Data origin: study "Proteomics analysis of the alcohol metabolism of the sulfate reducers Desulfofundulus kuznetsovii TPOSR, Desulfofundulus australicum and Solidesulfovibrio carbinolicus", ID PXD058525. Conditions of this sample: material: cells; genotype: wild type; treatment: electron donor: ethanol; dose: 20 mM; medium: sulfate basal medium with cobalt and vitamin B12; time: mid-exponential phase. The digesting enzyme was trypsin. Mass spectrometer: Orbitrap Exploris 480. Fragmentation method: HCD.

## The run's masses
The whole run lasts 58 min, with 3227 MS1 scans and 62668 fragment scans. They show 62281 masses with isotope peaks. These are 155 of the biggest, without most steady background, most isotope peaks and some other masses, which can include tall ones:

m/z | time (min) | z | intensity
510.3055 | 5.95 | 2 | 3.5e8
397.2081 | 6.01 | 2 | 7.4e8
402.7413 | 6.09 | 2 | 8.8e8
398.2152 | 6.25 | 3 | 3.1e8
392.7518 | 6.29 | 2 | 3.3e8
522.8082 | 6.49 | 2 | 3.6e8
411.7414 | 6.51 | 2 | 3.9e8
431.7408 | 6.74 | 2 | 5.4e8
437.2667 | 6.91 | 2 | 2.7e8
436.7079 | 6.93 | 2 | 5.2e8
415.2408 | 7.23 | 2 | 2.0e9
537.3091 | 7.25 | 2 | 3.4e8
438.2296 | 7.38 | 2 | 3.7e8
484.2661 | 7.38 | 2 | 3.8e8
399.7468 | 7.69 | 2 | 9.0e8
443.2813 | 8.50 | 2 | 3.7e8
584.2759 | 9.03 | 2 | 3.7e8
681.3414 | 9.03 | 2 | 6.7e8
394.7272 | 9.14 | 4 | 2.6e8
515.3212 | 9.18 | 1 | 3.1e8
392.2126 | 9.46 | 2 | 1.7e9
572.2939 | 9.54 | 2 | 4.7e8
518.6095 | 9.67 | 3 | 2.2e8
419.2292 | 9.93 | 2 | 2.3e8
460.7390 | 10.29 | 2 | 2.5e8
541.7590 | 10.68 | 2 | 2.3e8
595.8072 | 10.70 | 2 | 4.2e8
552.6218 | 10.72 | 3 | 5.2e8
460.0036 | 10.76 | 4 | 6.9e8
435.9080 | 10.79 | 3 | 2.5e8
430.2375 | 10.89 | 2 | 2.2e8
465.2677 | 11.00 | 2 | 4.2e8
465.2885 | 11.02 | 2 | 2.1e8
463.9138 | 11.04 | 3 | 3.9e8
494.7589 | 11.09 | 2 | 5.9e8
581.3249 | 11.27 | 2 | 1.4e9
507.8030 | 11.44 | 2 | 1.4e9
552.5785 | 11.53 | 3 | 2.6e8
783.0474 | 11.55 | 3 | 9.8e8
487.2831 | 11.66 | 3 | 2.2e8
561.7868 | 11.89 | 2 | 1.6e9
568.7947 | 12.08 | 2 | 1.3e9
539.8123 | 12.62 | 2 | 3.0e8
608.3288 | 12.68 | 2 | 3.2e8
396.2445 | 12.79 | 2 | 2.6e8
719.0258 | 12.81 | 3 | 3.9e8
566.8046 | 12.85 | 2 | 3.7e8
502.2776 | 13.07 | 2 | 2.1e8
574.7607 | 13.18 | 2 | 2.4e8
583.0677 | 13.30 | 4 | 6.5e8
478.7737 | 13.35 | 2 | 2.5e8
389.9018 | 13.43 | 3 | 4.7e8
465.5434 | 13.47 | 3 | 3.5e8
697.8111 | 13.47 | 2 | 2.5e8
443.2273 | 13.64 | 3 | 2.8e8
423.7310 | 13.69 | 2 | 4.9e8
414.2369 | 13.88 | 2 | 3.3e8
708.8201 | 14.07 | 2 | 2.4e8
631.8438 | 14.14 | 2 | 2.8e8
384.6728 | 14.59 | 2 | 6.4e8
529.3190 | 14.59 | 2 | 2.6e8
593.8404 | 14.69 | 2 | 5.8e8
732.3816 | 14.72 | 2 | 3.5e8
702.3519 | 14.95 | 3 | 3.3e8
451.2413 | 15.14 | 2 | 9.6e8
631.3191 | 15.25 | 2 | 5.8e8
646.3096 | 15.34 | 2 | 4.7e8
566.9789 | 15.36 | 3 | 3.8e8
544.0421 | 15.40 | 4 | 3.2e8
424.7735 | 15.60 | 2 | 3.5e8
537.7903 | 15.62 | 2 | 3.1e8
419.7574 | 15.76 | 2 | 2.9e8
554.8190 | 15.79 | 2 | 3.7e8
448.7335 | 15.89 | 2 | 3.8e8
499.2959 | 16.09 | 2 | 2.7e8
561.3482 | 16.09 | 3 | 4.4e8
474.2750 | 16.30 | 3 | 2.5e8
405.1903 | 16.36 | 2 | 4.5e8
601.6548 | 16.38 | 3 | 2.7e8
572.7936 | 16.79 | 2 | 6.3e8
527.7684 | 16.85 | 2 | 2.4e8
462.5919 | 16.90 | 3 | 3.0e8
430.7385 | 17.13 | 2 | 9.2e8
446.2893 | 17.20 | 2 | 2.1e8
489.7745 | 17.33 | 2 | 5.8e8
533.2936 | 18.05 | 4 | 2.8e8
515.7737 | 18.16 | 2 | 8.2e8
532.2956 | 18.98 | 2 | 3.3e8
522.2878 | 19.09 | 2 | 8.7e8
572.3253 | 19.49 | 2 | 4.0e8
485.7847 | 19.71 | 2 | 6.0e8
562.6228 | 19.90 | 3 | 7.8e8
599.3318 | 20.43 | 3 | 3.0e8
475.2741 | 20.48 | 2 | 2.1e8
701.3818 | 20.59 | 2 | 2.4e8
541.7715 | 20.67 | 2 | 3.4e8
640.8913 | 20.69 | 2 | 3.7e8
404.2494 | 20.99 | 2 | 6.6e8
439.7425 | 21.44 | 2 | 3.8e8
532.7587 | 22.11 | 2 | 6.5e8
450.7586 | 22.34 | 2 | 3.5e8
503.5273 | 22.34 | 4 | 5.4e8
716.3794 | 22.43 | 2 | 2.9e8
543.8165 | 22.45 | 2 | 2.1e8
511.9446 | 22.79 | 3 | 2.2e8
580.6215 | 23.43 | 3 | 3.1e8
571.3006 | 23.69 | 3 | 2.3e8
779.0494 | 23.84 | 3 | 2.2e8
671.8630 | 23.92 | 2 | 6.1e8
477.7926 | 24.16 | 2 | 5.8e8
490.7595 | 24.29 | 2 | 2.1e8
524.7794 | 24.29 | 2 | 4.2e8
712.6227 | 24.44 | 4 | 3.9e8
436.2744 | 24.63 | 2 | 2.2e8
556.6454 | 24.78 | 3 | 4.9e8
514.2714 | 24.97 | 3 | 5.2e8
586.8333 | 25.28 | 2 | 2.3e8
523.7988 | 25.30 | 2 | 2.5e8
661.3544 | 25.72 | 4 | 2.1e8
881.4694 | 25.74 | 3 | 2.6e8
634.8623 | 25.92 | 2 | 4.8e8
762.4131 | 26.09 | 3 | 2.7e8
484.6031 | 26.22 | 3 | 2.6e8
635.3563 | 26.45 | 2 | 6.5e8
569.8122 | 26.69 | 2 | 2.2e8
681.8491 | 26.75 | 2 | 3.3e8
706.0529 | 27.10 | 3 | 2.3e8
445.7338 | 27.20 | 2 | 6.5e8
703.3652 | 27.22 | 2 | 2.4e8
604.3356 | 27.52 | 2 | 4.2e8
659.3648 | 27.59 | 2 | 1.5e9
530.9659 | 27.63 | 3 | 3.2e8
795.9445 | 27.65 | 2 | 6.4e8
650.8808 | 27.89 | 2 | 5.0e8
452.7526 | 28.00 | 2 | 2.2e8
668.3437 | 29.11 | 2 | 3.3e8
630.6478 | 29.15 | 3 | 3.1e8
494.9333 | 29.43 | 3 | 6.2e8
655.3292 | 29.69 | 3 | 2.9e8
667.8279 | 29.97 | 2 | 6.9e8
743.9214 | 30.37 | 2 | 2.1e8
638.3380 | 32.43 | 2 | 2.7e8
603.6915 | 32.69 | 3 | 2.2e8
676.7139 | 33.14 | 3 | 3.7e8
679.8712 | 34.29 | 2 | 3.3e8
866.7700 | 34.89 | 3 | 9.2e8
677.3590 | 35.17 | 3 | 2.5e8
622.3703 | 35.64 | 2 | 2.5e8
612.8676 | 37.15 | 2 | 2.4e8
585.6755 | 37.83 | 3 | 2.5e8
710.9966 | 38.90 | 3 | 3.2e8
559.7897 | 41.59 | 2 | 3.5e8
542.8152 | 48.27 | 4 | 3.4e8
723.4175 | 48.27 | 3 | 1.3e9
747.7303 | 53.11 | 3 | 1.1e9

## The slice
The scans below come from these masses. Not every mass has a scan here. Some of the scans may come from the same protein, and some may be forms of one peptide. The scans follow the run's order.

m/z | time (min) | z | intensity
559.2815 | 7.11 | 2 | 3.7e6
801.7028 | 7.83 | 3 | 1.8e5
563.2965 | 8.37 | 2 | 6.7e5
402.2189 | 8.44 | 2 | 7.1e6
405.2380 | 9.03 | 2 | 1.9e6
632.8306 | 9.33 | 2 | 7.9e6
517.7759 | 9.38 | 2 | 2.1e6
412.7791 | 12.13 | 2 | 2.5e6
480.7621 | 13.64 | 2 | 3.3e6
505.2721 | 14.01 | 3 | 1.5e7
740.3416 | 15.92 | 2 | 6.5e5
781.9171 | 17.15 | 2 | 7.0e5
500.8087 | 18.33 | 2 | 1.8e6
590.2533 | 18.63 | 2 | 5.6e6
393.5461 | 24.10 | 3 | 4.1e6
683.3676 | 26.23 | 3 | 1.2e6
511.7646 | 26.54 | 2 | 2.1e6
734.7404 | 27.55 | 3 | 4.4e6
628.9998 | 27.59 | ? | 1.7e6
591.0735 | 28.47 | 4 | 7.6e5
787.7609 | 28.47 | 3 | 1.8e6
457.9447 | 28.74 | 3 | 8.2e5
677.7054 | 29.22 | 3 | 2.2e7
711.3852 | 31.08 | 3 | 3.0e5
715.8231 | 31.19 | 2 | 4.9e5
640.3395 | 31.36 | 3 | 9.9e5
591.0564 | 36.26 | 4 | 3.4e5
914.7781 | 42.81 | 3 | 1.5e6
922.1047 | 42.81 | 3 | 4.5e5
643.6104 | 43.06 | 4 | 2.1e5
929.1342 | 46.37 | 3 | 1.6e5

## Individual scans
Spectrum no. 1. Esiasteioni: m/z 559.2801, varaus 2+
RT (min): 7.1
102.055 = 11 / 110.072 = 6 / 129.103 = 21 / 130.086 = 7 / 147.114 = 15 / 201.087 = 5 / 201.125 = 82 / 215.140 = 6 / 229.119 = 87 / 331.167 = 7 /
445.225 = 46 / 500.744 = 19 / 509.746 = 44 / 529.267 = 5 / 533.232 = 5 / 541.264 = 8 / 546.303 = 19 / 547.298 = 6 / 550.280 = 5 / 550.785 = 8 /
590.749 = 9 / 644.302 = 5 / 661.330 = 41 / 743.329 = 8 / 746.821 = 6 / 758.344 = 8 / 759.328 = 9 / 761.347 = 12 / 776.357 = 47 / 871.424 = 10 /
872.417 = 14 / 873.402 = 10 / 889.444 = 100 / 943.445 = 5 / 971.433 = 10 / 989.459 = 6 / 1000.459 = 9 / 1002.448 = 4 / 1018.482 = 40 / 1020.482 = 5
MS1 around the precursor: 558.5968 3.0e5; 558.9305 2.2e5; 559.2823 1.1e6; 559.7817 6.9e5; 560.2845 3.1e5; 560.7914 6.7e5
Labelled peaks:
y1	147.11
y4	546.30
y5	661.33
y5++	331.17
y6	776.36
y7	889.44
y7++	445.23
y8	1018.48
y8++	509.75
b2	229.12
y1-H2O	129.10
y1-NH3	130.09
y5-NH3	644.30
y6-H2O	758.34
y6-NH3	759.33
y7-H2O	871.42
y7-NH3	872.42
y8-H2O++	500.74
a2	201.13
parent-H2O++	550.28
immonium E	102.06
Putative IDs: {"VELDDRNEK": "very strong"}
Source protein: Threonine--tRNA ligase (thrS, A0A4P6HMY1, Solidesulfovibrio carbinolicus)

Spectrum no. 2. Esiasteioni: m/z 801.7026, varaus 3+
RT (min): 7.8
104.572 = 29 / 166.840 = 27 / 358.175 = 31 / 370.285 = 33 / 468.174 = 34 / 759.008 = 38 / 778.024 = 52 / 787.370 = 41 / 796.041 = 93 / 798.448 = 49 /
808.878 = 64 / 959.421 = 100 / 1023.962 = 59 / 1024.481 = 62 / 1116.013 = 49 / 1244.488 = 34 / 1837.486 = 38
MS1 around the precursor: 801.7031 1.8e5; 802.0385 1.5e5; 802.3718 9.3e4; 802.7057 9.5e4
Labelled peaks: none
Putative IDs: unassigned

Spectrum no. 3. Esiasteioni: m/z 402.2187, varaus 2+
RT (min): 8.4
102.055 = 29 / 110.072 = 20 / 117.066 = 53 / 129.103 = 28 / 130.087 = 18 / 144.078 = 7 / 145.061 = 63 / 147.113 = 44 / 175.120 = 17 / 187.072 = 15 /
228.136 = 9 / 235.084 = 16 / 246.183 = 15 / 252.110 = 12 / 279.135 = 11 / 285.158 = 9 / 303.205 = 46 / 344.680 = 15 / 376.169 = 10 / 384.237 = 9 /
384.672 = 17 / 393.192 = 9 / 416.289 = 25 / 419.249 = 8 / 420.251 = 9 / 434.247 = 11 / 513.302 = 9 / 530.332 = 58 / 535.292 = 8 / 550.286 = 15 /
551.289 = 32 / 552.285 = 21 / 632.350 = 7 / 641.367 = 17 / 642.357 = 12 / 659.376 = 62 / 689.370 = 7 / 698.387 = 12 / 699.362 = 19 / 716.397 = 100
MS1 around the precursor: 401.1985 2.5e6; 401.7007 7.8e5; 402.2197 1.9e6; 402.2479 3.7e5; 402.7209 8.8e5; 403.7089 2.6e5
Labelled peaks:
y1	147.11
y2	246.18
y3	303.21
y4	416.29
y5	530.33
y6	659.38
y7	716.40
b2	145.06
y1-H2O	129.10
y1-NH3	130.09
y5-NH3	513.30
y6-H2O	641.37
y7-H2O	698.39
a2	117.07
int GE	187.07
int NL	228.14
int NLG	285.16
immonium E	102.06
Putative IDs: {"SGENLGVK": "very strong"}
Source protein: Threonine--tRNA ligase (thrS, A0A4P6HMY1, Solidesulfovibrio carbinolicus)

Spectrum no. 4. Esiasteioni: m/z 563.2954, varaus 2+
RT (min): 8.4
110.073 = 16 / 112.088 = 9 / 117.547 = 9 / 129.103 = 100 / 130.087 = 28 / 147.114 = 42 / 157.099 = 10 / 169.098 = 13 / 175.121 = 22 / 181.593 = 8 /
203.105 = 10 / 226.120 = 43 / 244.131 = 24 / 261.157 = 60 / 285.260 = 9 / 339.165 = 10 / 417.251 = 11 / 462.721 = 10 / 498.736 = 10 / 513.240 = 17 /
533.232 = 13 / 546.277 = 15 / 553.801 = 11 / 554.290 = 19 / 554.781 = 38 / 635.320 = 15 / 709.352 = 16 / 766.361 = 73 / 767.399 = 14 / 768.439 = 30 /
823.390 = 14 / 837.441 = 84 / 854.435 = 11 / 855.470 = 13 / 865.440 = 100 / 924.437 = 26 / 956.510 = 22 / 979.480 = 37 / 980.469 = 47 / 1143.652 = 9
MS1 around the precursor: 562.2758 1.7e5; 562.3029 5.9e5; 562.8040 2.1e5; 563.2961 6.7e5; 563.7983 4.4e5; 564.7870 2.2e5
Labelled peaks: none
Putative IDs: unidentified

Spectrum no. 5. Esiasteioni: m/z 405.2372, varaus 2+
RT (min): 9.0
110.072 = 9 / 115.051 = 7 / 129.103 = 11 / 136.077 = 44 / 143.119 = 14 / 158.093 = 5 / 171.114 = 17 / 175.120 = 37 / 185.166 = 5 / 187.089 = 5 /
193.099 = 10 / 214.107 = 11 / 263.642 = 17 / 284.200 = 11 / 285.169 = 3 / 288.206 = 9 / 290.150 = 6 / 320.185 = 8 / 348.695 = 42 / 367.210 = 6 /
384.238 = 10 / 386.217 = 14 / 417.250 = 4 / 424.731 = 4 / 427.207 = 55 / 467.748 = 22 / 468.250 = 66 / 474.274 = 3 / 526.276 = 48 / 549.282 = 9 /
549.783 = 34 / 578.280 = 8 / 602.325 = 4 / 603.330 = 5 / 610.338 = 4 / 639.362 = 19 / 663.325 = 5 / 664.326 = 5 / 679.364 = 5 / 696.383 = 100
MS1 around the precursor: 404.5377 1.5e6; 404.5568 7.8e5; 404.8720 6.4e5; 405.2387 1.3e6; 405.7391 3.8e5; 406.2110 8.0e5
Labelled peaks:
y1	175.12
y2	290.15
y3	427.21
y4	526.28
y4++	263.64
y5	639.36
y5++	320.19
y6	696.38
y6++	348.70
b2	171.11
b3	284.20
y1-NH3	158.09
a2	143.12
immonium H	110.07
Putative IDs: {"IGLVHDR": "very strong"}
Source protein: Diguanylate cyclase DosC (C3Y92_17410, A0A4P6HQD3, Solidesulfovibrio carbinolicus)

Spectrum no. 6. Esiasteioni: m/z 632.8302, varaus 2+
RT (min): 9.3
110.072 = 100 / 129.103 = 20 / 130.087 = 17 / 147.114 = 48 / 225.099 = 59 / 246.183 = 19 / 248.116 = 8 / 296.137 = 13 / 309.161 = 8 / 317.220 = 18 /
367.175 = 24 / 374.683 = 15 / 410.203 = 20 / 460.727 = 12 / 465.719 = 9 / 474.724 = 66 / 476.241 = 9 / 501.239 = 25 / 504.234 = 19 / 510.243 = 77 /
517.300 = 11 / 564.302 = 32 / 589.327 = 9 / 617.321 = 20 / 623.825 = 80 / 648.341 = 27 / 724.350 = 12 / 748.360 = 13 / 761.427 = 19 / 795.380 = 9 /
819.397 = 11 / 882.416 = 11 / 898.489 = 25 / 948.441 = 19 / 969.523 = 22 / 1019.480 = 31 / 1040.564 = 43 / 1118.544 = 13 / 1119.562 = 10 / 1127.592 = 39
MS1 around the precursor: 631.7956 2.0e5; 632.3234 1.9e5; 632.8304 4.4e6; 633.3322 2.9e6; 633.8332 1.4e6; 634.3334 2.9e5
Labelled peaks:
y1	147.11
y2	246.18
y3	317.22
y5	517.30
y6	648.34
y7	761.43
y8	898.49
y9	969.52
y10	1040.56
y11	1127.59
y11++	564.30
b2	225.10
b3	296.14
b4	367.18
b5	504.23
b6	617.32
b6++	309.16
b7	748.36
b7++	374.68
b8	819.40
b8++	410.20
b9	948.44
b9++	474.72
b10	1019.48
b10++	510.24
b11	1118.54
y1-H2O	129.10
y1-NH3	130.09
b9-H2O++	465.72
b10-H2O++	501.24
a5	476.24
a6	589.33
parent-H2O++	623.83
immonium H	110.07
Putative IDs: {"HSAAHIMAEAVK": "very strong"}
Source protein: Threonine--tRNA ligase (thrS, A0A4P6HMY1, Solidesulfovibrio carbinolicus)

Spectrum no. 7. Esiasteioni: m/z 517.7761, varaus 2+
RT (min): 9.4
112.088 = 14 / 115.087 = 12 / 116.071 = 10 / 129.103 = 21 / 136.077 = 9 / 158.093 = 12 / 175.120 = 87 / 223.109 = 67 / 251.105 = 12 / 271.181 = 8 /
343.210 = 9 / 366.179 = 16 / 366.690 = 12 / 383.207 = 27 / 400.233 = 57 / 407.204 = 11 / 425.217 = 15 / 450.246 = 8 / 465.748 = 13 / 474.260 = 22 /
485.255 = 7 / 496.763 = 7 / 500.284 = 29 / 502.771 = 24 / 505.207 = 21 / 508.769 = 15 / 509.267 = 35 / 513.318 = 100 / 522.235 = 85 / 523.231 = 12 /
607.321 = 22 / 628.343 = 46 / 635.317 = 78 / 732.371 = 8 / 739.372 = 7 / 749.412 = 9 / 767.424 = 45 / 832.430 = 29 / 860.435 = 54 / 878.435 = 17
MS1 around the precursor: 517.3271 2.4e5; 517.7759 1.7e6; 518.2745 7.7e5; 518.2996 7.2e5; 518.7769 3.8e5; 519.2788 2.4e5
Labelled peaks:
y1	175.12
y3	400.23
y4	513.32
y5	628.34
y7++	474.26
b2	251.11
b3	407.20
b4	522.24
b5	635.32
b6	732.37
b6++	366.69
b7	860.44
y1-NH3	158.09
y3-NH3	383.21
y6-NH3	767.42
y7-NH3++	465.75
b4-NH3	505.21
a2	223.11
a5	607.32
parent-H2O++	508.77
parent-NH3++	509.27
immonium R-NH3	112.09
immonium Y	136.08
Putative IDs: {"SYRDLPQR": "very strong"}
Source protein: Threonine--tRNA ligase (thrS, A0A4P6HMY1, Solidesulfovibrio carbinolicus)

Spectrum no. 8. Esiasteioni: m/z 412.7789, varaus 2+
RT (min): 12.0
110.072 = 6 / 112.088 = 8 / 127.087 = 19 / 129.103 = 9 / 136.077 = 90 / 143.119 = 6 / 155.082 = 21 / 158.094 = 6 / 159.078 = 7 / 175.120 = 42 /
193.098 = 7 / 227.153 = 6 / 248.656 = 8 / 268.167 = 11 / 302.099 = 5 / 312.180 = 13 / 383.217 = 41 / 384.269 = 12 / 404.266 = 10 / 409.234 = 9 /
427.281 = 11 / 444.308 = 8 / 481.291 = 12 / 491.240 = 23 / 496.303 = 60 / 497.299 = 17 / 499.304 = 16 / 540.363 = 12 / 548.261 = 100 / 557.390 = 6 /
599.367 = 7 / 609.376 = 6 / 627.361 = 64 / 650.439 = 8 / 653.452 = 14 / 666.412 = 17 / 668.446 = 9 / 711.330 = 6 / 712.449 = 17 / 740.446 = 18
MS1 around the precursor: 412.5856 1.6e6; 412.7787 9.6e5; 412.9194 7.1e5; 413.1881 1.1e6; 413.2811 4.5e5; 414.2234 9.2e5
Labelled peaks:
y1	175.12
y3	444.31
y4	557.39
y6++	384.27
b2	155.08
b3	268.17
b6	650.44
y1-NH3	158.09
y3-NH3	427.28
y4-NH3	540.36
y5-NH3	653.45
a2	127.09
parent-NH3++	404.27
immonium R-NH3	112.09
Putative IDs: {"GPLILRR": "strong"}
Source protein: Threonine--tRNA ligase (thrS, A0A4P6HMY1, Solidesulfovibrio carbinolicus)
Another precursor seems to contribute: RLAGTAGILAHR [z=3] - y2 312.18, y3 383.22, y4 496.30, b5 499.30, b7 627.36, y6 666.41, b8 740.45

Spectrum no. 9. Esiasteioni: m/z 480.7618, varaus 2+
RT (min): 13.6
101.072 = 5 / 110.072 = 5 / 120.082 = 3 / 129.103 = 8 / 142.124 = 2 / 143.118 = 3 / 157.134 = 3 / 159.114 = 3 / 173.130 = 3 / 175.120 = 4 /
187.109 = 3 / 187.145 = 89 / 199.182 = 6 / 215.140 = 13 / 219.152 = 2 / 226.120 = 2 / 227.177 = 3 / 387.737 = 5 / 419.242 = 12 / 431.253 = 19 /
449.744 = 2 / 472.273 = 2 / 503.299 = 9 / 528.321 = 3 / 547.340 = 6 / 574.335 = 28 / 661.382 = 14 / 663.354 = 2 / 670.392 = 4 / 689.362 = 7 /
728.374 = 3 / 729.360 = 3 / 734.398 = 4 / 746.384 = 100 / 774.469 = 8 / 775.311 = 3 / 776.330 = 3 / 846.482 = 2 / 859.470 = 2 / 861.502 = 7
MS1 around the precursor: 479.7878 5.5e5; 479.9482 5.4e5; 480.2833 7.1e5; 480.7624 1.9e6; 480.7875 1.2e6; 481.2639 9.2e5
Labelled peaks:
y1	175.12
y5	503.30
y6	574.34
y7	689.36
y8	746.38
y9	859.47
b2	215.14
y8-H2O	728.37
y8-NH3	729.36
a2	187.15
Putative IDs: {"TIGDAGTLGR": "very strong"}
Source protein: Diguanylate cyclase DosC (C3Y92_17410, A0A4P6HQD3, Solidesulfovibrio carbinolicus)

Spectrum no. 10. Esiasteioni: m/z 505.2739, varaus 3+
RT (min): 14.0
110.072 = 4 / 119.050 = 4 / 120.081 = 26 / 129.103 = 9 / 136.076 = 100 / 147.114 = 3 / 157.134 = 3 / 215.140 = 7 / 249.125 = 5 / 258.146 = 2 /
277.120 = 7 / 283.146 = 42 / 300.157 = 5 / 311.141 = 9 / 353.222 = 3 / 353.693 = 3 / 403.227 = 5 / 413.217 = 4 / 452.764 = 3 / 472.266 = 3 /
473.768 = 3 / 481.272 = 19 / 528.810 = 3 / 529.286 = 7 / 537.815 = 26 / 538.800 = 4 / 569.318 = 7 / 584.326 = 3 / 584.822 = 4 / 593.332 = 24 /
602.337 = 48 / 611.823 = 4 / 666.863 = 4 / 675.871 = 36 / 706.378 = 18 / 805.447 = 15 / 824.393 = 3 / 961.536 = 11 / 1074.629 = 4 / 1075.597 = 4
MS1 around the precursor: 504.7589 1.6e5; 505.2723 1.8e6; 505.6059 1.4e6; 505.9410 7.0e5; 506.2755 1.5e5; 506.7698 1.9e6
Labelled peaks:
y1	147.11
y3	413.22
y4	569.32
y5	706.38
y5++	353.69
y6	805.45
y6++	403.23
y7++	452.76
y8	961.54
y8++	481.27
y9	1074.63
y9++	537.82
y10++	602.34
y11++	675.87
b2	311.14
y1-H2O	129.10
y2-H2O	258.15
y8-H2O++	472.27
y9-H2O++	528.81
y10-H2O++	593.33
y11-H2O++	666.86
a2	283.15
int FE-CO	249.13
int FE	277.12
int ELG	300.16
immonium H	110.07
immonium F	120.08
immonium Y	136.08
Putative IDs: {"YFELGVVHRHEK": "very strong"}
Source protein: Threonine--tRNA ligase (thrS, A0A4P6HMY1, Solidesulfovibrio carbinolicus)

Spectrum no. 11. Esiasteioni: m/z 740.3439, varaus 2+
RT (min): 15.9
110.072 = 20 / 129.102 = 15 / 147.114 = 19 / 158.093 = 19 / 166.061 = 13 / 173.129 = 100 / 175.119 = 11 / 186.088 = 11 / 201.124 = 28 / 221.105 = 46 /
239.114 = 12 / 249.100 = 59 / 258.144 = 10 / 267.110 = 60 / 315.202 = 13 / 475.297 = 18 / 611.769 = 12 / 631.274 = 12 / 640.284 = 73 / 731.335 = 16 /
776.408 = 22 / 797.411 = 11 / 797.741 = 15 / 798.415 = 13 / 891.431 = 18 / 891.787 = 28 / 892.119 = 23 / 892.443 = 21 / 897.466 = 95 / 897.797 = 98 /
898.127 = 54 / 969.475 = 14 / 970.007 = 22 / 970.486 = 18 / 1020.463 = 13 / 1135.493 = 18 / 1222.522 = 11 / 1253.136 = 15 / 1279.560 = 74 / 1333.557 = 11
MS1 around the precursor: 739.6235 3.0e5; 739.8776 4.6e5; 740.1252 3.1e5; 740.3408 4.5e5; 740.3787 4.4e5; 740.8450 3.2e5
Labelled peaks:
y1	147.11
y4	475.30
y6	776.41
y7	891.43
y8	1020.46
y9	1135.49
y10	1222.52
y10++	611.77
y11	1279.56
y11++	640.28
b2	201.12
b3	258.14
b12	1333.56
y1-H2O	129.10
y11-H2O++	631.27
a2	173.13
parent-H2O++	731.34
Putative IDs: {"SIGSDEDWDRATK": "very strong"}
Source protein: Threonine--tRNA ligase (thrS, A0A4P6HMY1, Solidesulfovibrio carbinolicus)

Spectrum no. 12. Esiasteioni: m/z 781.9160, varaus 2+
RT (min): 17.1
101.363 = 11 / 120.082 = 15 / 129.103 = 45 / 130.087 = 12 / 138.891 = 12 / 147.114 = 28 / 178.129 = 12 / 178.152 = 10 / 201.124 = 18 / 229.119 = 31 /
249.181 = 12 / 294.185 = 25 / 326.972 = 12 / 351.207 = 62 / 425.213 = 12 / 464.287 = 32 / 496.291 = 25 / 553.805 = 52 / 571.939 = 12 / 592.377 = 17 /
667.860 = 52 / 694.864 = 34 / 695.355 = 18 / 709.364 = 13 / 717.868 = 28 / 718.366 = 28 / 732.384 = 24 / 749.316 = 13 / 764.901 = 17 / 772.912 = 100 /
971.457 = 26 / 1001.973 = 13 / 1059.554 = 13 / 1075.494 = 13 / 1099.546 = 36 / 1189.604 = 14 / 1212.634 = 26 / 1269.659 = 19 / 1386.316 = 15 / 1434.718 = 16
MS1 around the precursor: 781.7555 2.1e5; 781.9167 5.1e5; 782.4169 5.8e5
Relative to scan 1, this peptide measures about 445.27 Da heavier. Recurring here: scan 1's b2 and y1. Moved by the same mass, divided by the ion's charge: that scan's y5++ to 553.81 (y9++ here), y7++ to 667.86 (y11++ here), y8++ to 732.38 (y12++ here).
Labelled peaks:
y1	147.11
y2	294.19
y3	351.21
y4	464.29
y5	592.38
y8++	496.29
y9++	553.81
y11++	667.86
y12++	732.38
b2	229.12
b8	971.46
b9	1099.55
b10	1212.63
b11	1269.66
y1-H2O	129.10
y1-NH3	130.09
a2	201.12
parent-H2O++	772.91
immonium F	120.08
Putative IDs: {"VELDDRNEKLGFK": "very strong"}
Source protein: Threonine--tRNA ligase (thrS, A0A4P6HMY1, Solidesulfovibrio carbinolicus)

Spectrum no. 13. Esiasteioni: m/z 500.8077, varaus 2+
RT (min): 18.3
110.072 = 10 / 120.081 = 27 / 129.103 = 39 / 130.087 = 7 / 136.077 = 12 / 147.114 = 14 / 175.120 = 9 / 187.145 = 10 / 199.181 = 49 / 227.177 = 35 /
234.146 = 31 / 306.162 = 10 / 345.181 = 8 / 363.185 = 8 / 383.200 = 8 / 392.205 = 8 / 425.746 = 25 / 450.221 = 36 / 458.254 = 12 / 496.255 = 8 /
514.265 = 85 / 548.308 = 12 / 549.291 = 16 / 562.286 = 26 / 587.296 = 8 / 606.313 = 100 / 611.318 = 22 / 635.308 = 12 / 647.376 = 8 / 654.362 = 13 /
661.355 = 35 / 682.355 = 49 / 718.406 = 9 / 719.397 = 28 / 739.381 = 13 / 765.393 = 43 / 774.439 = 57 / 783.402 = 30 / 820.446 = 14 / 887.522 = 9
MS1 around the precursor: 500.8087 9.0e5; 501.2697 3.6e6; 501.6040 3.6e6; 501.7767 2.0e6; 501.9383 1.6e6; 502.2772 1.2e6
Labelled peaks:
y1	147.11
y5	562.29
y6	661.36
y7	774.44
y8	887.52
b2	227.18
y1-H2O	129.10
y1-NH3	130.09
a2	199.18
Putative IDs: {"ILIVTDAQK": "very strong"}
Source protein: Threonine--tRNA ligase (thrS, A0A4P6HMY1, Solidesulfovibrio carbinolicus)
Another precursor seems to contribute: ERIDPATLGVSESK [z=3] - y2 234.15, y4 450.22, b4 514.27, y5 549.29, y6 606.31, b5 611.32, b6 682.36, y7 719.40, b7 783.40, y8 820.45

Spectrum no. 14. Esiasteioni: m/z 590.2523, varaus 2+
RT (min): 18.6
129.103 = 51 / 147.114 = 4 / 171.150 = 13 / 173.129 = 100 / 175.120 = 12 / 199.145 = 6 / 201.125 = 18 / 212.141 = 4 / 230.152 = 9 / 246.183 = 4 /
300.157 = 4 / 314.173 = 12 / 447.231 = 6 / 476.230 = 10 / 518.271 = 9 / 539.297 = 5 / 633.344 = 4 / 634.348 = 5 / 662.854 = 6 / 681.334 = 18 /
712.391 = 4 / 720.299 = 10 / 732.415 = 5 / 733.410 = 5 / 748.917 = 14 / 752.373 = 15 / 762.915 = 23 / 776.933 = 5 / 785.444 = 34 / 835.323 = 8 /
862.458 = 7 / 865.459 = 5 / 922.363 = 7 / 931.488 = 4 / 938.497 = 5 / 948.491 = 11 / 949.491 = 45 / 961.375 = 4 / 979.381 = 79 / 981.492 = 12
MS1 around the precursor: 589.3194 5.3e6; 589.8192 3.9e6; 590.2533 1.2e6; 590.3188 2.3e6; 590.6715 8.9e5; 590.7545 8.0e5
Against scan 11, the neutral mass is about 300.18 Da lighter. The peaks in common include scan 11's b2. Moved by the same mass: that scan's y6 to 476.23 (y3 here), y9 to 835.32 (y6 here), y11 to 979.38 (y8 here).
Labelled peaks:
y1	175.12
y3	476.23
y5	720.30
y6	835.32
y7	922.36
y8	979.38
b2	201.13
y8-H2O	961.38
a2	173.13
a3	230.15
Putative IDs: {"SIGSDEDWDR": "very strong"}
Source protein: Threonine--tRNA ligase (thrS, A0A4P6HMY1, Solidesulfovibrio carbinolicus)

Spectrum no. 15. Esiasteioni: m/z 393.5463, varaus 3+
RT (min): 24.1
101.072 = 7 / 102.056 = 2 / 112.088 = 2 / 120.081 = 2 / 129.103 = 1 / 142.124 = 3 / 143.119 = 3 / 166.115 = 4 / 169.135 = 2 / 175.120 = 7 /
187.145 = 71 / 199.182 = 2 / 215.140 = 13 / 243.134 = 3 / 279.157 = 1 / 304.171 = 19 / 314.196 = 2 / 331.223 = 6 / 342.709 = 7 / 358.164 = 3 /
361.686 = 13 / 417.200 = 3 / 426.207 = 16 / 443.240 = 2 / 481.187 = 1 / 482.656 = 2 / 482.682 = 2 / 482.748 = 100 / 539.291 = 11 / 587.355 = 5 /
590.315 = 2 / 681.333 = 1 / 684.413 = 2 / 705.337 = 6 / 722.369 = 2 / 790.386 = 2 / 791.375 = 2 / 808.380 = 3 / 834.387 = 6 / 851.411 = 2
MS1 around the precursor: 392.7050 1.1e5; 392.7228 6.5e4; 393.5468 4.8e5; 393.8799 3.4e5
Labelled peaks:
y1	175.12
y2	331.22
y2++	166.12
y4++	304.17
y5	722.37
y5++	361.69
y6	851.41
y6++	426.21
y7++	482.75
y8++	539.29
b2	215.14
y2-NH3	314.20
y3-NH3	443.24
y4-NH3	590.32
y5-NH3	705.34
y6-NH3	834.39
y6-H2O++	417.20
a2	187.15
int IE	243.13
int IED	358.16
immonium E	102.06
immonium R-NH3	112.09
immonium F	120.08
Putative IDs: {"TIIEDFERR": "very strong"}
Source protein: Threonine--tRNA ligase (thrS, A0A4P6HMY1, Solidesulfovibrio carbinolicus)

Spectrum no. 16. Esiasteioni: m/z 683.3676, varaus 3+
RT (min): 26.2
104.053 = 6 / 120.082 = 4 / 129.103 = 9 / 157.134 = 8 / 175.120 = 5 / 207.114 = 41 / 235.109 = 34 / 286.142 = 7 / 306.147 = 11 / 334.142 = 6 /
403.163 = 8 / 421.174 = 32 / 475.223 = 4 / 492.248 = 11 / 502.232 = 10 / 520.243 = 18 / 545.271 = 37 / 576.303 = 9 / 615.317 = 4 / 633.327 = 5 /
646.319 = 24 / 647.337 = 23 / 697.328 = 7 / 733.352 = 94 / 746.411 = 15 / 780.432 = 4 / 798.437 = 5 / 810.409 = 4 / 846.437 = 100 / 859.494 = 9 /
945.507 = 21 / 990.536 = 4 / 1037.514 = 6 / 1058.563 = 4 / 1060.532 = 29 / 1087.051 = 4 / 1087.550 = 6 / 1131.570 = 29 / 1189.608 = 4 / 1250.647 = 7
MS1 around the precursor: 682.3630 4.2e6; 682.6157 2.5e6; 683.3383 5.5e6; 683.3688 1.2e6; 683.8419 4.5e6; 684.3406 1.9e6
Labelled peaks:
y5	576.30
y6	647.34
y7	746.41
y8	859.49
y9	990.54
y11	1250.65
b7	798.44
b9	1058.56
b10	1189.61
y1-H2O	129.10
b7-H2O	780.43
immonium M	104.05
Putative IDs: {"EAQVEKIPYMLVAGDKEK": "strong"}
Source protein: Threonine--tRNA ligase (thrS, A0A4P6HMY1, Solidesulfovibrio carbinolicus)

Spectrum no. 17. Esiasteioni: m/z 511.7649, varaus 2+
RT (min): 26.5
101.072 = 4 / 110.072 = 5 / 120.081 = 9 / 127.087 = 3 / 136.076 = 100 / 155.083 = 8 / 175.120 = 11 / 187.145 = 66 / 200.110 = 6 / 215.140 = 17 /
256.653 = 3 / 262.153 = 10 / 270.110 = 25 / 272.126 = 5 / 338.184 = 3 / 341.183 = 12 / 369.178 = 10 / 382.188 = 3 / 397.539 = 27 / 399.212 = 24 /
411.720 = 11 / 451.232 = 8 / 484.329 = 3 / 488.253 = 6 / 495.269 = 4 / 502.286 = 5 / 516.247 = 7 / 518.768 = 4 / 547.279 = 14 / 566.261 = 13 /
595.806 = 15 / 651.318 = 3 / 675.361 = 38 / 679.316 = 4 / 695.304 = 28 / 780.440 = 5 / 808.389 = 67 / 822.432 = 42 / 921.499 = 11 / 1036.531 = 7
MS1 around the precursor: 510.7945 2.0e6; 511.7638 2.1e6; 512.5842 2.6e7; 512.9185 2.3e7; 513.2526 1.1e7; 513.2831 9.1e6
Against scan 15, this peptide measures about 156.10 Da lighter. The peaks in common include scan 15's b2 and y1. Moved by the same mass: that scan's y5 to 566.26 (y4 here), y6 to 695.30 (y5 here).
Labelled peaks:
y1	175.12
y3	451.23
y4	566.26
y5	695.30
y6	808.39
b2	215.14
a2	187.15
immonium F	120.08
Putative IDs: {"TIIEDFER": "very strong"}
Source protein: Threonine--tRNA ligase (thrS, A0A4P6HMY1, Solidesulfovibrio carbinolicus)

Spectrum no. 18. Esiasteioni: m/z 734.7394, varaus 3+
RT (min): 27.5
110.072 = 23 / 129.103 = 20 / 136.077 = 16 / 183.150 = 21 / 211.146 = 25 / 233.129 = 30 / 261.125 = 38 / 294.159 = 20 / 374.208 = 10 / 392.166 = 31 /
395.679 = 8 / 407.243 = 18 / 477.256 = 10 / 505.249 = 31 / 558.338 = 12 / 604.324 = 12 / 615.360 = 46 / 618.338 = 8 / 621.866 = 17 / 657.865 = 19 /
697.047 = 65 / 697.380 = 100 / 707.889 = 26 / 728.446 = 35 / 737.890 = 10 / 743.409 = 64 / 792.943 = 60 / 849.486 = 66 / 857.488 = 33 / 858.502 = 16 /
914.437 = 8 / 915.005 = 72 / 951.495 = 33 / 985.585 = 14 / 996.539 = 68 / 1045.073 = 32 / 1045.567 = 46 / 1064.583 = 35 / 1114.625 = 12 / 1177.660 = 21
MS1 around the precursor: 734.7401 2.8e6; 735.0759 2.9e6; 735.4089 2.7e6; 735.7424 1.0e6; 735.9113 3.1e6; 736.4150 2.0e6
Labelled peaks:
y5	558.34
y6	615.36
y7	728.45
y8	857.49
y9	985.59
y10	1114.63
y11++	621.87
y13++	707.89
y14++	743.41
y15++	792.94
y16++	849.49
y17++	915.01
y18++	996.54
y19++	1045.07
y19+++	697.05
b2	211.15
b3	374.21
b4	505.25
b5	618.34
b13++	737.89
a2	183.15
a4	477.26
int PY-CO	233.13
int PY	261.13
int PYM	392.17
int PYMLV	604.32
immonium Y	136.08
y19+++ M+1	697.38
y19++ M+1	1045.57
Putative IDs: {"IPYMLVAGDKEKELGGLNVR": "very strong"}
Source protein: Threonine--tRNA ligase (thrS, A0A4P6HMY1, Solidesulfovibrio carbinolicus)

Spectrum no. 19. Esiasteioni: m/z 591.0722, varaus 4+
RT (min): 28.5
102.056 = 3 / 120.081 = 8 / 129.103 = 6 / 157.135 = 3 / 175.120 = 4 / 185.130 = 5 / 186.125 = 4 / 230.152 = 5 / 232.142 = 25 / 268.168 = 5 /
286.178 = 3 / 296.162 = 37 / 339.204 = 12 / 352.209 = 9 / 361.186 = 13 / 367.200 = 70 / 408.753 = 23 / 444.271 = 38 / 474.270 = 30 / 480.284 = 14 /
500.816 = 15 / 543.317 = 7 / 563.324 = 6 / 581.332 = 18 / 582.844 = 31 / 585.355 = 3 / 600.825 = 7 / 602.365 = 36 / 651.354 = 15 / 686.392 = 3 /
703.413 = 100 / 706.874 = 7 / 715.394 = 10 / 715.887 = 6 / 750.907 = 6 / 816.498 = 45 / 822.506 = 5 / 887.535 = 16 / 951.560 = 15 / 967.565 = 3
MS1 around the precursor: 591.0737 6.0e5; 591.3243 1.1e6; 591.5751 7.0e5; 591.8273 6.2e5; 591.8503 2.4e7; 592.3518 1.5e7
Labelled peaks:
y1	175.12
y9++	543.32
y10++	600.83
y11++	651.35
y13++	750.91
b2	230.15
y12-NH3++	706.87
immonium E	102.06
immonium F	120.08
Putative IDs: {"TKELIEFAQTDALTQLNNRR": "strong"}
Source protein: Diguanylate cyclase DosC (C3Y92_17410, A0A4P6HQD3, Solidesulfovibrio carbinolicus)

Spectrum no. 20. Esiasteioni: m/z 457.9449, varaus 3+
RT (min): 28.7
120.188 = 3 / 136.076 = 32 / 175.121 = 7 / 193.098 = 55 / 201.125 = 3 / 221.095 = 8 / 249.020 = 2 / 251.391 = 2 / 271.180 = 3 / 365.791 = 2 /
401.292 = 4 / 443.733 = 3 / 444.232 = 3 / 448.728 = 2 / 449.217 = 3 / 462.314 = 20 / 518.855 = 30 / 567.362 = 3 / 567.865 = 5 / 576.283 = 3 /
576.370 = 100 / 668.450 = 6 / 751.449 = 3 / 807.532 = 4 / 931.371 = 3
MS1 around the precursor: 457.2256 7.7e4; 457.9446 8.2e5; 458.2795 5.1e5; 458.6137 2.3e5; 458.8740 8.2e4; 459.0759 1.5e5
Labelled peaks:
y1	175.12
y3	401.29
y6	668.45
y8++	462.31
y9++	518.86
y10++	576.37
b2	221.10
y2-NH3	271.18
y7-NH3	807.53
y10-H2O++	567.36
y10-NH3++	567.87
a2	193.10
immonium Y	136.08
Putative IDs: {"GYDLVRGPLILR": "very strong"}
Source protein: Threonine--tRNA ligase (thrS, A0A4P6HMY1, Solidesulfovibrio carbinolicus)

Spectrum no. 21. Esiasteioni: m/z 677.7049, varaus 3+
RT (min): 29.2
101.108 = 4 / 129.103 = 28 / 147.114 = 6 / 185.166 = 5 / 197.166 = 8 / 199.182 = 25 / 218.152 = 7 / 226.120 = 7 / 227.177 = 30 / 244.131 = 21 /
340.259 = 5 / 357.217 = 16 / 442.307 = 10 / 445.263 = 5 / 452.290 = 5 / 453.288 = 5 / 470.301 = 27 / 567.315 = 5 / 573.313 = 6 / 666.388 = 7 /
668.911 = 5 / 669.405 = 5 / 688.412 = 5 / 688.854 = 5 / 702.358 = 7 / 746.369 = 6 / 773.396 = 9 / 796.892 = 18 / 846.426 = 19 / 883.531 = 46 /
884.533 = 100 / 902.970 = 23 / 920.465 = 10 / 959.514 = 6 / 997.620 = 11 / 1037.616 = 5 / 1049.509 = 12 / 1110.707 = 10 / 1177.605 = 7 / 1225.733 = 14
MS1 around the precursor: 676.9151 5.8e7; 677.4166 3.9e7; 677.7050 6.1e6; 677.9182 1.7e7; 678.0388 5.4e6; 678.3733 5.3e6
Labelled peaks:
y5	573.31
y6	702.36
y7	773.40
y8	920.47
y9	1049.51
y10	1177.61
y12++	688.85
y13++	746.37
y14++	796.89
y15++	846.43
y16++	902.97
y17++	959.51
b2	227.18
b3	340.26
a2	199.18
immonium K	101.11
Putative IDs: {"ILIVTDAQKEFAEQAQAR": "very strong"}
Source protein: Threonine--tRNA ligase (thrS, A0A4P6HMY1, Solidesulfovibrio carbinolicus)

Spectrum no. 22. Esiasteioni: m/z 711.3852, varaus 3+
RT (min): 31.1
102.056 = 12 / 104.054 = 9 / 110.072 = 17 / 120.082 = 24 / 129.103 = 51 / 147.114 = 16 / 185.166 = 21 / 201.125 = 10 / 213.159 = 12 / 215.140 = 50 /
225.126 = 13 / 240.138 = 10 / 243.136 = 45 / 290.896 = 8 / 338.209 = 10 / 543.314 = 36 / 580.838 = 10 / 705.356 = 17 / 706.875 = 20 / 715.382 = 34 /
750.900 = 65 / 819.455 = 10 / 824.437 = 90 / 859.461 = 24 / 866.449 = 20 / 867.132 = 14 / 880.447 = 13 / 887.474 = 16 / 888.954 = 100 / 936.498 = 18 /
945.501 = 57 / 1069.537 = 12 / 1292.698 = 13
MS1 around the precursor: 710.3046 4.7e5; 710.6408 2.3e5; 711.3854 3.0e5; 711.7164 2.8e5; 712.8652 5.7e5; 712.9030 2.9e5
Labelled peaks:
y9++	543.31
y12++	715.38
y13++	750.90
y14++	824.44
y15++	888.95
y16++	945.50
b2	243.14
y12-NH3++	706.88
y15-NH3++	880.45
y16-H2O++	936.50
b2-H2O	225.13
b3-H2O	338.21
a1	102.06
a2	215.14
immonium F	120.08
Putative IDs: {"ELIEFAQTDALTQLNNRR": "strong"}
Source protein: Diguanylate cyclase DosC (C3Y92_17410, A0A4P6HQD3, Solidesulfovibrio carbinolicus)

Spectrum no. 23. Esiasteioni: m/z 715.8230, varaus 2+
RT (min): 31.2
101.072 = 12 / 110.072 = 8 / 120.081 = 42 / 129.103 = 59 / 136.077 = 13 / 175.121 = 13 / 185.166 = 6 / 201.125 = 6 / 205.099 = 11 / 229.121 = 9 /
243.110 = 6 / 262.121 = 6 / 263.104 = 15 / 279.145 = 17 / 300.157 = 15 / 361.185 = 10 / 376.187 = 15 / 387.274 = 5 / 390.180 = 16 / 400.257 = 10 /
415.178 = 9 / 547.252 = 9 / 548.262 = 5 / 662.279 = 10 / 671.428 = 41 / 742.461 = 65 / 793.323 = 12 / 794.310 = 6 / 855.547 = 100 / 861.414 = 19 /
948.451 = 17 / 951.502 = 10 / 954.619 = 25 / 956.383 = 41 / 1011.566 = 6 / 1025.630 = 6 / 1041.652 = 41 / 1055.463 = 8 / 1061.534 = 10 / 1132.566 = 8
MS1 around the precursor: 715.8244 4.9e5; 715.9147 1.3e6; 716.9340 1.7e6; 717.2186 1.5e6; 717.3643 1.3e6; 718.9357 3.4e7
Labelled peaks:
y1	175.12
y3	361.19
y5	547.25
y6	662.28
y7	793.32
y8	956.38
y9	1055.46
b2	263.10
b3	376.19
immonium F	120.08
immonium Y	136.08
Putative IDs: {"FDLVYMDADGER": "very strong"}
Source protein: Threonine--tRNA ligase (thrS, A0A4P6HMY1, Solidesulfovibrio carbinolicus)
Another precursor seems to contribute: FGGQSVLAGNILVR [z=2] - b2 205.10, b3 262.12, y3 387.27, b4 390.18, y6 671.43, y7 742.46, y8 855.55, y9 954.62, y10 1041.65

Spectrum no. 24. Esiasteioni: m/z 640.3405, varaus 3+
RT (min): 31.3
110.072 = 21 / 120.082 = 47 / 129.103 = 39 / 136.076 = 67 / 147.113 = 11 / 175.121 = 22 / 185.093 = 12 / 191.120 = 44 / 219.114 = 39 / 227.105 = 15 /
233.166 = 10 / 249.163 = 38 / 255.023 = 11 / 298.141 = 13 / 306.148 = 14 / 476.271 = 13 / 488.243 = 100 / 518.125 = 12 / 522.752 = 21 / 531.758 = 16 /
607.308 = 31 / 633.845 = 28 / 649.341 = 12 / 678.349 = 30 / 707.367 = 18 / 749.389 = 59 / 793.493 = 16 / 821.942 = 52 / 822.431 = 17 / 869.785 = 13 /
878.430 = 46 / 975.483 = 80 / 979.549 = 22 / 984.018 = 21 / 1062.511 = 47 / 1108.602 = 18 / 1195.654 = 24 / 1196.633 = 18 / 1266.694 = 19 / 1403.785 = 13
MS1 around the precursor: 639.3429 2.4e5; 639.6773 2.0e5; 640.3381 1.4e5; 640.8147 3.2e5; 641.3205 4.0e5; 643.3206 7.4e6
Labelled peaks:
y1	175.12
y6	793.49
y8	979.55
y9	1108.60
y10	1195.65
y11	1266.69
y11++	633.85
y12++	707.37
y15++	821.94
b5-H2O	488.24
a2	249.16
immonium F	120.08
immonium Y	136.08
Putative IDs: {"IYGTAFASEADLKTYLR": "strong"}
Source protein: Threonine--tRNA ligase (thrS, A0A4P6HMY1, Solidesulfovibrio carbinolicus)
Another precursor seems to contribute: AFSPEAAMAVMR [z=2] - b2 219.11, b3 306.15, y4 476.27, y5 607.31, y6 678.35, y7 749.39, y8 878.43, y9 975.48, y10 1062.51

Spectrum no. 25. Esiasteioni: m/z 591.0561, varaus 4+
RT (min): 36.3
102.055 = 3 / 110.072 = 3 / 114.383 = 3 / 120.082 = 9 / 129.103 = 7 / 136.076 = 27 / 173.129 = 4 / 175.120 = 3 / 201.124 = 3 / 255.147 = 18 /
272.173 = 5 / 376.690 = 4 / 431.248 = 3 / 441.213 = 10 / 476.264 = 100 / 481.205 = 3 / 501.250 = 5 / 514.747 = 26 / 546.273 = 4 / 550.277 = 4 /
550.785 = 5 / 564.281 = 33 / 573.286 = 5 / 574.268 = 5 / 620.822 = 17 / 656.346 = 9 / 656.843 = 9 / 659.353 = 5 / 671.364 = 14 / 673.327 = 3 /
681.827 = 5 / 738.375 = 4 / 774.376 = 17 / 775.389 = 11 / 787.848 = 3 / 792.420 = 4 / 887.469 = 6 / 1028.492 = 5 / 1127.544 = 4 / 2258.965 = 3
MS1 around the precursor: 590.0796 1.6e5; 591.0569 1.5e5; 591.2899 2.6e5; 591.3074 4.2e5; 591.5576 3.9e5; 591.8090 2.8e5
Labelled peaks:
y3	431.25
y4	546.27
y5	659.35
y6	774.38
y7	887.47
b2	201.12
b6++	376.69
b7++	441.21
b8	1028.49
b8++	514.75
b9	1127.54
b9++	564.28
b10++	620.82
b11++	656.35
y1-H2O	129.10
a2	173.13
int DLDH	481.21
immonium E	102.06
immonium H	110.07
immonium F	120.08
immonium Y	136.08
b11++ M+1	656.84
Putative IDs: {"SIRHEEEFVLAYIDLDHFK": "very strong"}
Source protein: Diguanylate cyclase DosC (C3Y92_17410, A0A4P6HQD3, Solidesulfovibrio carbinolicus)

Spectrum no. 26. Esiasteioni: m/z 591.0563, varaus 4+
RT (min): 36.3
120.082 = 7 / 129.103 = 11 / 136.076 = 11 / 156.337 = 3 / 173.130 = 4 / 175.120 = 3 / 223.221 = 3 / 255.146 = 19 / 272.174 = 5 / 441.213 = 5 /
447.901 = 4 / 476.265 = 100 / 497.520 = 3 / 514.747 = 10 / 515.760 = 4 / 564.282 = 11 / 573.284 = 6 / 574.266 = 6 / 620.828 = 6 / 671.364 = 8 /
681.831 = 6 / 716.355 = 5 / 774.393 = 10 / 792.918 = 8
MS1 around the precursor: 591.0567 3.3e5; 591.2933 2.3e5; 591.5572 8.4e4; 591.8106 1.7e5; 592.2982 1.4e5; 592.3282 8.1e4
The same precursor as scan 25 and at about the same time. Shared peaks include that scan's b7++, b8++, b9++, b10++ and y6.
Labelled peaks:
y6	774.39
b7++	441.21
b8++	514.75
b9++	564.28
b10++	620.83
y1-H2O	129.10
a2	173.13
immonium F	120.08
immonium Y	136.08
Putative IDs: {"SIRHEEEFVLAYIDLDHFK": "strong"}
Source protein: Diguanylate cyclase DosC (C3Y92_17410, A0A4P6HQD3, Solidesulfovibrio carbinolicus)

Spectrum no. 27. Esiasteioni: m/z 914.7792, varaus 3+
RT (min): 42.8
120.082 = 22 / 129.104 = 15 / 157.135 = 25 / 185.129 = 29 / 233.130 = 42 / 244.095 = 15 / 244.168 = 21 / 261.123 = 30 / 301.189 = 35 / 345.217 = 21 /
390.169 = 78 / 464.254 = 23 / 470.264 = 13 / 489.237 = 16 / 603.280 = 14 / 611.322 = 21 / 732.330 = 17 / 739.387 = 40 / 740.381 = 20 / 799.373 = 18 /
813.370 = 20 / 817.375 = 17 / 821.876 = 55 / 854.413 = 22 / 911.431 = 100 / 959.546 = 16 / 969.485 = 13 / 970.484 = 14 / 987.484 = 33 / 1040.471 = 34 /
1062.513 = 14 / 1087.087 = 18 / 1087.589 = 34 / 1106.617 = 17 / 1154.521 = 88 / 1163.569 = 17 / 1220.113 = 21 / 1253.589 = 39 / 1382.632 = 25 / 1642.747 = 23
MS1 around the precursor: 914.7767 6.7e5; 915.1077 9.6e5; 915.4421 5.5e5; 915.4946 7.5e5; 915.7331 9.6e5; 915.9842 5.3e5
Labelled peaks:
y2	244.17
y3	301.19
y4	464.25
y5	611.32
y7	739.39
y8	854.41
y9	911.43
y10	1040.47
y11	1154.52
y12	1253.59
y13	1382.63
y15	1642.75
y15++	821.88
b2	185.13
b5	470.26
b8	817.38
b10	987.48
y1-H2O	129.10
y15-NH3++	813.37
y20-H2O++	1062.51
b8-H2O	799.37
b10-H2O	969.49
a2	157.14
int PY-CO	233.13
int NE	244.10
int PY	261.12
int PYE	390.17
int PYEV	489.24
int PYEVN	603.28
int PYEVNE	732.33
immonium F	120.08
b10-H2O M+1	970.48
Putative IDs: {"ALVDAMESIGLPYEVNEGDGAFYGPK": "very strong"}
Source protein: Threonine--tRNA ligase (thrS, A0A4P6HMY1, Solidesulfovibrio carbinolicus)

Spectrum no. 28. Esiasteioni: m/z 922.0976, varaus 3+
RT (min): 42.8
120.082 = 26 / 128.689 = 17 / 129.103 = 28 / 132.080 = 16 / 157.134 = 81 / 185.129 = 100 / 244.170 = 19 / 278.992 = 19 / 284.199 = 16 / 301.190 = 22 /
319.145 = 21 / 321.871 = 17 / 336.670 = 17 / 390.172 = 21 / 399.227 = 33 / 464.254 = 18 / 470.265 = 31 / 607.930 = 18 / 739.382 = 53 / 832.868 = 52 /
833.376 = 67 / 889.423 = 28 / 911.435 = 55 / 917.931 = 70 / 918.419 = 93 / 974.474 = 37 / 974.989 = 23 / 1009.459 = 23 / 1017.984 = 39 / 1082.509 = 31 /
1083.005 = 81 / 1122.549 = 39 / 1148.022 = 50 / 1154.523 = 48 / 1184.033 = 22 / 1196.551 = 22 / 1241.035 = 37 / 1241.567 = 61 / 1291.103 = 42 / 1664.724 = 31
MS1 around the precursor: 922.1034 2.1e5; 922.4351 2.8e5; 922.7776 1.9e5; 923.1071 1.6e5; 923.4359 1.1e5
Relative to scan 27, this peptide measures about 21.96 Da heavier. The peaks in common include that scan's b2, b5, y2, y3, y4, y7, y9 and y11. Shifted by that mass, divided by the ion's charge: that scan's y15 to 1664.72, y15++ to 832.87.
Labelled peaks:
y2	244.17
y3	301.19
y4	464.25
y7	739.38
y9	911.44
y11	1154.52
y15	1664.72
y15++	832.87
y16++	889.42
y17++	917.93
y18++	974.47
y19++	1017.98
y20++	1082.51
y21++	1148.02
y23++	1241.04
b2	185.13
b3	284.20
b4	399.23
b5	470.27
y1-H2O	129.10
y19-NH3++	1009.46
a2	157.13
immonium F	120.08
y15++ M+1	833.38
Putative IDs: {"ALVDAMESIGLPYEVNEGDGAFYGPK + a sodium ion in place of a proton (+21.982 Da) (site open)": "strong"}
Source protein: Threonine--tRNA ligase (thrS, A0A4P6HMY1, Solidesulfovibrio carbinolicus)

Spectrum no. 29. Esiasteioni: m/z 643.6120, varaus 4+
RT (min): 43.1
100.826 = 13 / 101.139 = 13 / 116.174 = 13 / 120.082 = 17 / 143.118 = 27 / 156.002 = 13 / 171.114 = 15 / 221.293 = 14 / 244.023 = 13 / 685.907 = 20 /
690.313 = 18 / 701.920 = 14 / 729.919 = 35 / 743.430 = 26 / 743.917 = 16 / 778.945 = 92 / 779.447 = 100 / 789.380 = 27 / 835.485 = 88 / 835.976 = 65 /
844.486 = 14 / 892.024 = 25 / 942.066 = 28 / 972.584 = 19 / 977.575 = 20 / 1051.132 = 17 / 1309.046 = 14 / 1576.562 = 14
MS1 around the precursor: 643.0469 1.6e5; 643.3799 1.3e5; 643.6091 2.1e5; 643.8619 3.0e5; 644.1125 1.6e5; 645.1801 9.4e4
Labelled peaks:
y7	844.49
y8	972.58
y12++	685.91
y13++	743.43
y14++	778.95
y15++	835.49
y16++	892.02
b2	171.11
b7	690.31
b8	789.38
a2	143.12
immonium F	120.08
y14++ M+1	779.45
Putative IDs: {"IGGDEFAVIIADVDLAKAKEVIER": "strong"}
Source protein: Diguanylate cyclase DosC (C3Y92_17410, A0A4P6HQD3, Solidesulfovibrio carbinolicus)

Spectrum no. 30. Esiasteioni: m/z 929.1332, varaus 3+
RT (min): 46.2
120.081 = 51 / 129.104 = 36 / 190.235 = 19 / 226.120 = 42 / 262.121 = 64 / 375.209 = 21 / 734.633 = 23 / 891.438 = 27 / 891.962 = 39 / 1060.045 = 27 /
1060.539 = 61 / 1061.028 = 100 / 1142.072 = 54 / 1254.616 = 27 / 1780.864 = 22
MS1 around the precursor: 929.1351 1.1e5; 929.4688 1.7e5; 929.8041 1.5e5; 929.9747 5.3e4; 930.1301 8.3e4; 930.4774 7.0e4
Labelled peaks:
y16	1780.86
y19++	1060.05
b2	262.12
b3	375.21
y1-H2O	129.10
immonium F	120.08
y19++ M+1	1060.54
Putative IDs: {"FNLEYPQLPDALMKEADIAMYNAK": "weak"}
Source protein: Diguanylate cyclase DosC (C3Y92_17410, A0A4P6HQD3, Solidesulfovibrio carbinolicus), if the peptide is right

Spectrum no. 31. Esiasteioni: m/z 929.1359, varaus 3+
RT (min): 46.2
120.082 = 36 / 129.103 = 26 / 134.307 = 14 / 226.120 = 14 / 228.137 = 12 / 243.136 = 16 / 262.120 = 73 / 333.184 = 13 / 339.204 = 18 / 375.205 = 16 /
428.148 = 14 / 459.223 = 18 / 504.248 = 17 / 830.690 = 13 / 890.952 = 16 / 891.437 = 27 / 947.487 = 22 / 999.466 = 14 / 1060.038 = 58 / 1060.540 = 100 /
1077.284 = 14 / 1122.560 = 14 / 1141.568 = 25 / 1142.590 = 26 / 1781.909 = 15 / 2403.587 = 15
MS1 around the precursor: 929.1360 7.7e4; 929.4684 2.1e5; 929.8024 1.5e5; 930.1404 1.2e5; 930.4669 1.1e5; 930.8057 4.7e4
Labelled peaks:
y17++	947.49
y19++	1060.04
y20++	1141.57
b2	262.12
b3	375.21
b4	504.25
y1-H2O	129.10
int PQ	226.12
int NL	228.14
int LE	243.14
int PQL	339.20
immonium F	120.08
y19++ M+1	1060.54
Putative IDs: {"FNLEYPQLPDALMKEADIAMYNAK": "strong"}
Source protein: Diguanylate cyclase DosC (C3Y92_17410, A0A4P6HQD3, Solidesulfovibrio carbinolicus)

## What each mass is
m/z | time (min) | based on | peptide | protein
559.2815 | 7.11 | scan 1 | VELDDRNEK | thrS
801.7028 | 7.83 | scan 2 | no label | -
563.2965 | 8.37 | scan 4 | no label | -
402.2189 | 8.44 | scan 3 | SGENLGVK | thrS
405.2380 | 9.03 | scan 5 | IGLVHDR | Diguanylate cyclase DosC (A0A4P6HQD3)
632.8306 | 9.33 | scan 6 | HSAAHIMAEAVK | thrS
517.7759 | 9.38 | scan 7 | SYRDLPQR | thrS
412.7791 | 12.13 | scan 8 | GPLILRR | thrS
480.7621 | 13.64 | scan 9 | TIGDAGTLGR | Diguanylate cyclase DosC (A0A4P6HQD3)
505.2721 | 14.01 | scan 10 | YFELGVVHRHEK | thrS
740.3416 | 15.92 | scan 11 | SIGSDEDWDRATK | thrS
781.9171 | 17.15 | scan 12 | VELDDRNEKLGFK | thrS
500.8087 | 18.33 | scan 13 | ILIVTDAQK | thrS
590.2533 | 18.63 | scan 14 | SIGSDEDWDR | thrS
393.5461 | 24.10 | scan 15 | TIIEDFERR | thrS
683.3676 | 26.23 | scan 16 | EAQVEKIPYMLVAGDKEK | thrS
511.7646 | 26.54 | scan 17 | TIIEDFER | thrS
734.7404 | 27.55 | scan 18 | IPYMLVAGDKEKELGGLNVR | thrS
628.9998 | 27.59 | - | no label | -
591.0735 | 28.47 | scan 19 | TKELIEFAQTDALTQLNNRR | Diguanylate cyclase DosC (A0A4P6HQD3)
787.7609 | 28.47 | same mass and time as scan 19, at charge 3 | TKELIEFAQTDALTQLNNRR | Diguanylate cyclase DosC (A0A4P6HQD3)
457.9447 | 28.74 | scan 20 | GYDLVRGPLILR | thrS
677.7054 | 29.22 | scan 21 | ILIVTDAQKEFAEQAQAR | thrS
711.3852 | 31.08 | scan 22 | ELIEFAQTDALTQLNNRR | Diguanylate cyclase DosC (A0A4P6HQD3)
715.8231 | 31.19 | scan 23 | FDLVYMDADGER | thrS
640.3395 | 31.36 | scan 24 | IYGTAFASEADLKTYLR | thrS
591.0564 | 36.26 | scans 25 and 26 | SIRHEEEFVLAYIDLDHFK | Diguanylate cyclase DosC (A0A4P6HQD3)
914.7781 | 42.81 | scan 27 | ALVDAMESIGLPYEVNEGDGAFYGPK | thrS
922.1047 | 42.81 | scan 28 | ALVDAMESIGLPYEVNEGDGAFYGPK plus a sodium ion in place of a proton (+21.982 Da), site not determined | thrS
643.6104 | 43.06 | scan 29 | IGGDEFAVIIADVDLAKAKEVIER | Diguanylate cyclase DosC (A0A4P6HQD3)
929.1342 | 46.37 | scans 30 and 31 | FNLEYPQLPDALMKEADIAMYNAK | Diguanylate cyclase DosC (A0A4P6HQD3)

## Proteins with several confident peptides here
- Scans 1, 3, 6, 7, 8, 10, 11, 12, 13, 14, 15, 16, 17, 18, 20, 21, 23, 24, 27 and 28: 19 peptides of Threonine--tRNA ligase (thrS, A0A4P6HMY1, Solidesulfovibrio carbinolicus). These scans cover residues 73-84, 217-233, 275-283, 289-301, 347-366, 426-464, 492-503, 543-560, 568-580, 583-608 and 611-618 of its 647 residues.
- Scans 5, 9, 19, 22, 25, 26, 29 and 31: 7 peptides of Diguanylate cyclase DosC (C3Y92_17410, A0A4P6HQD3, Solidesulfovibrio carbinolicus). These scans cover residues 67-76, 104-110, 198-217, 230-248, 283-306 and 329-352 of its 365 residues. Scan 30 may belong here too.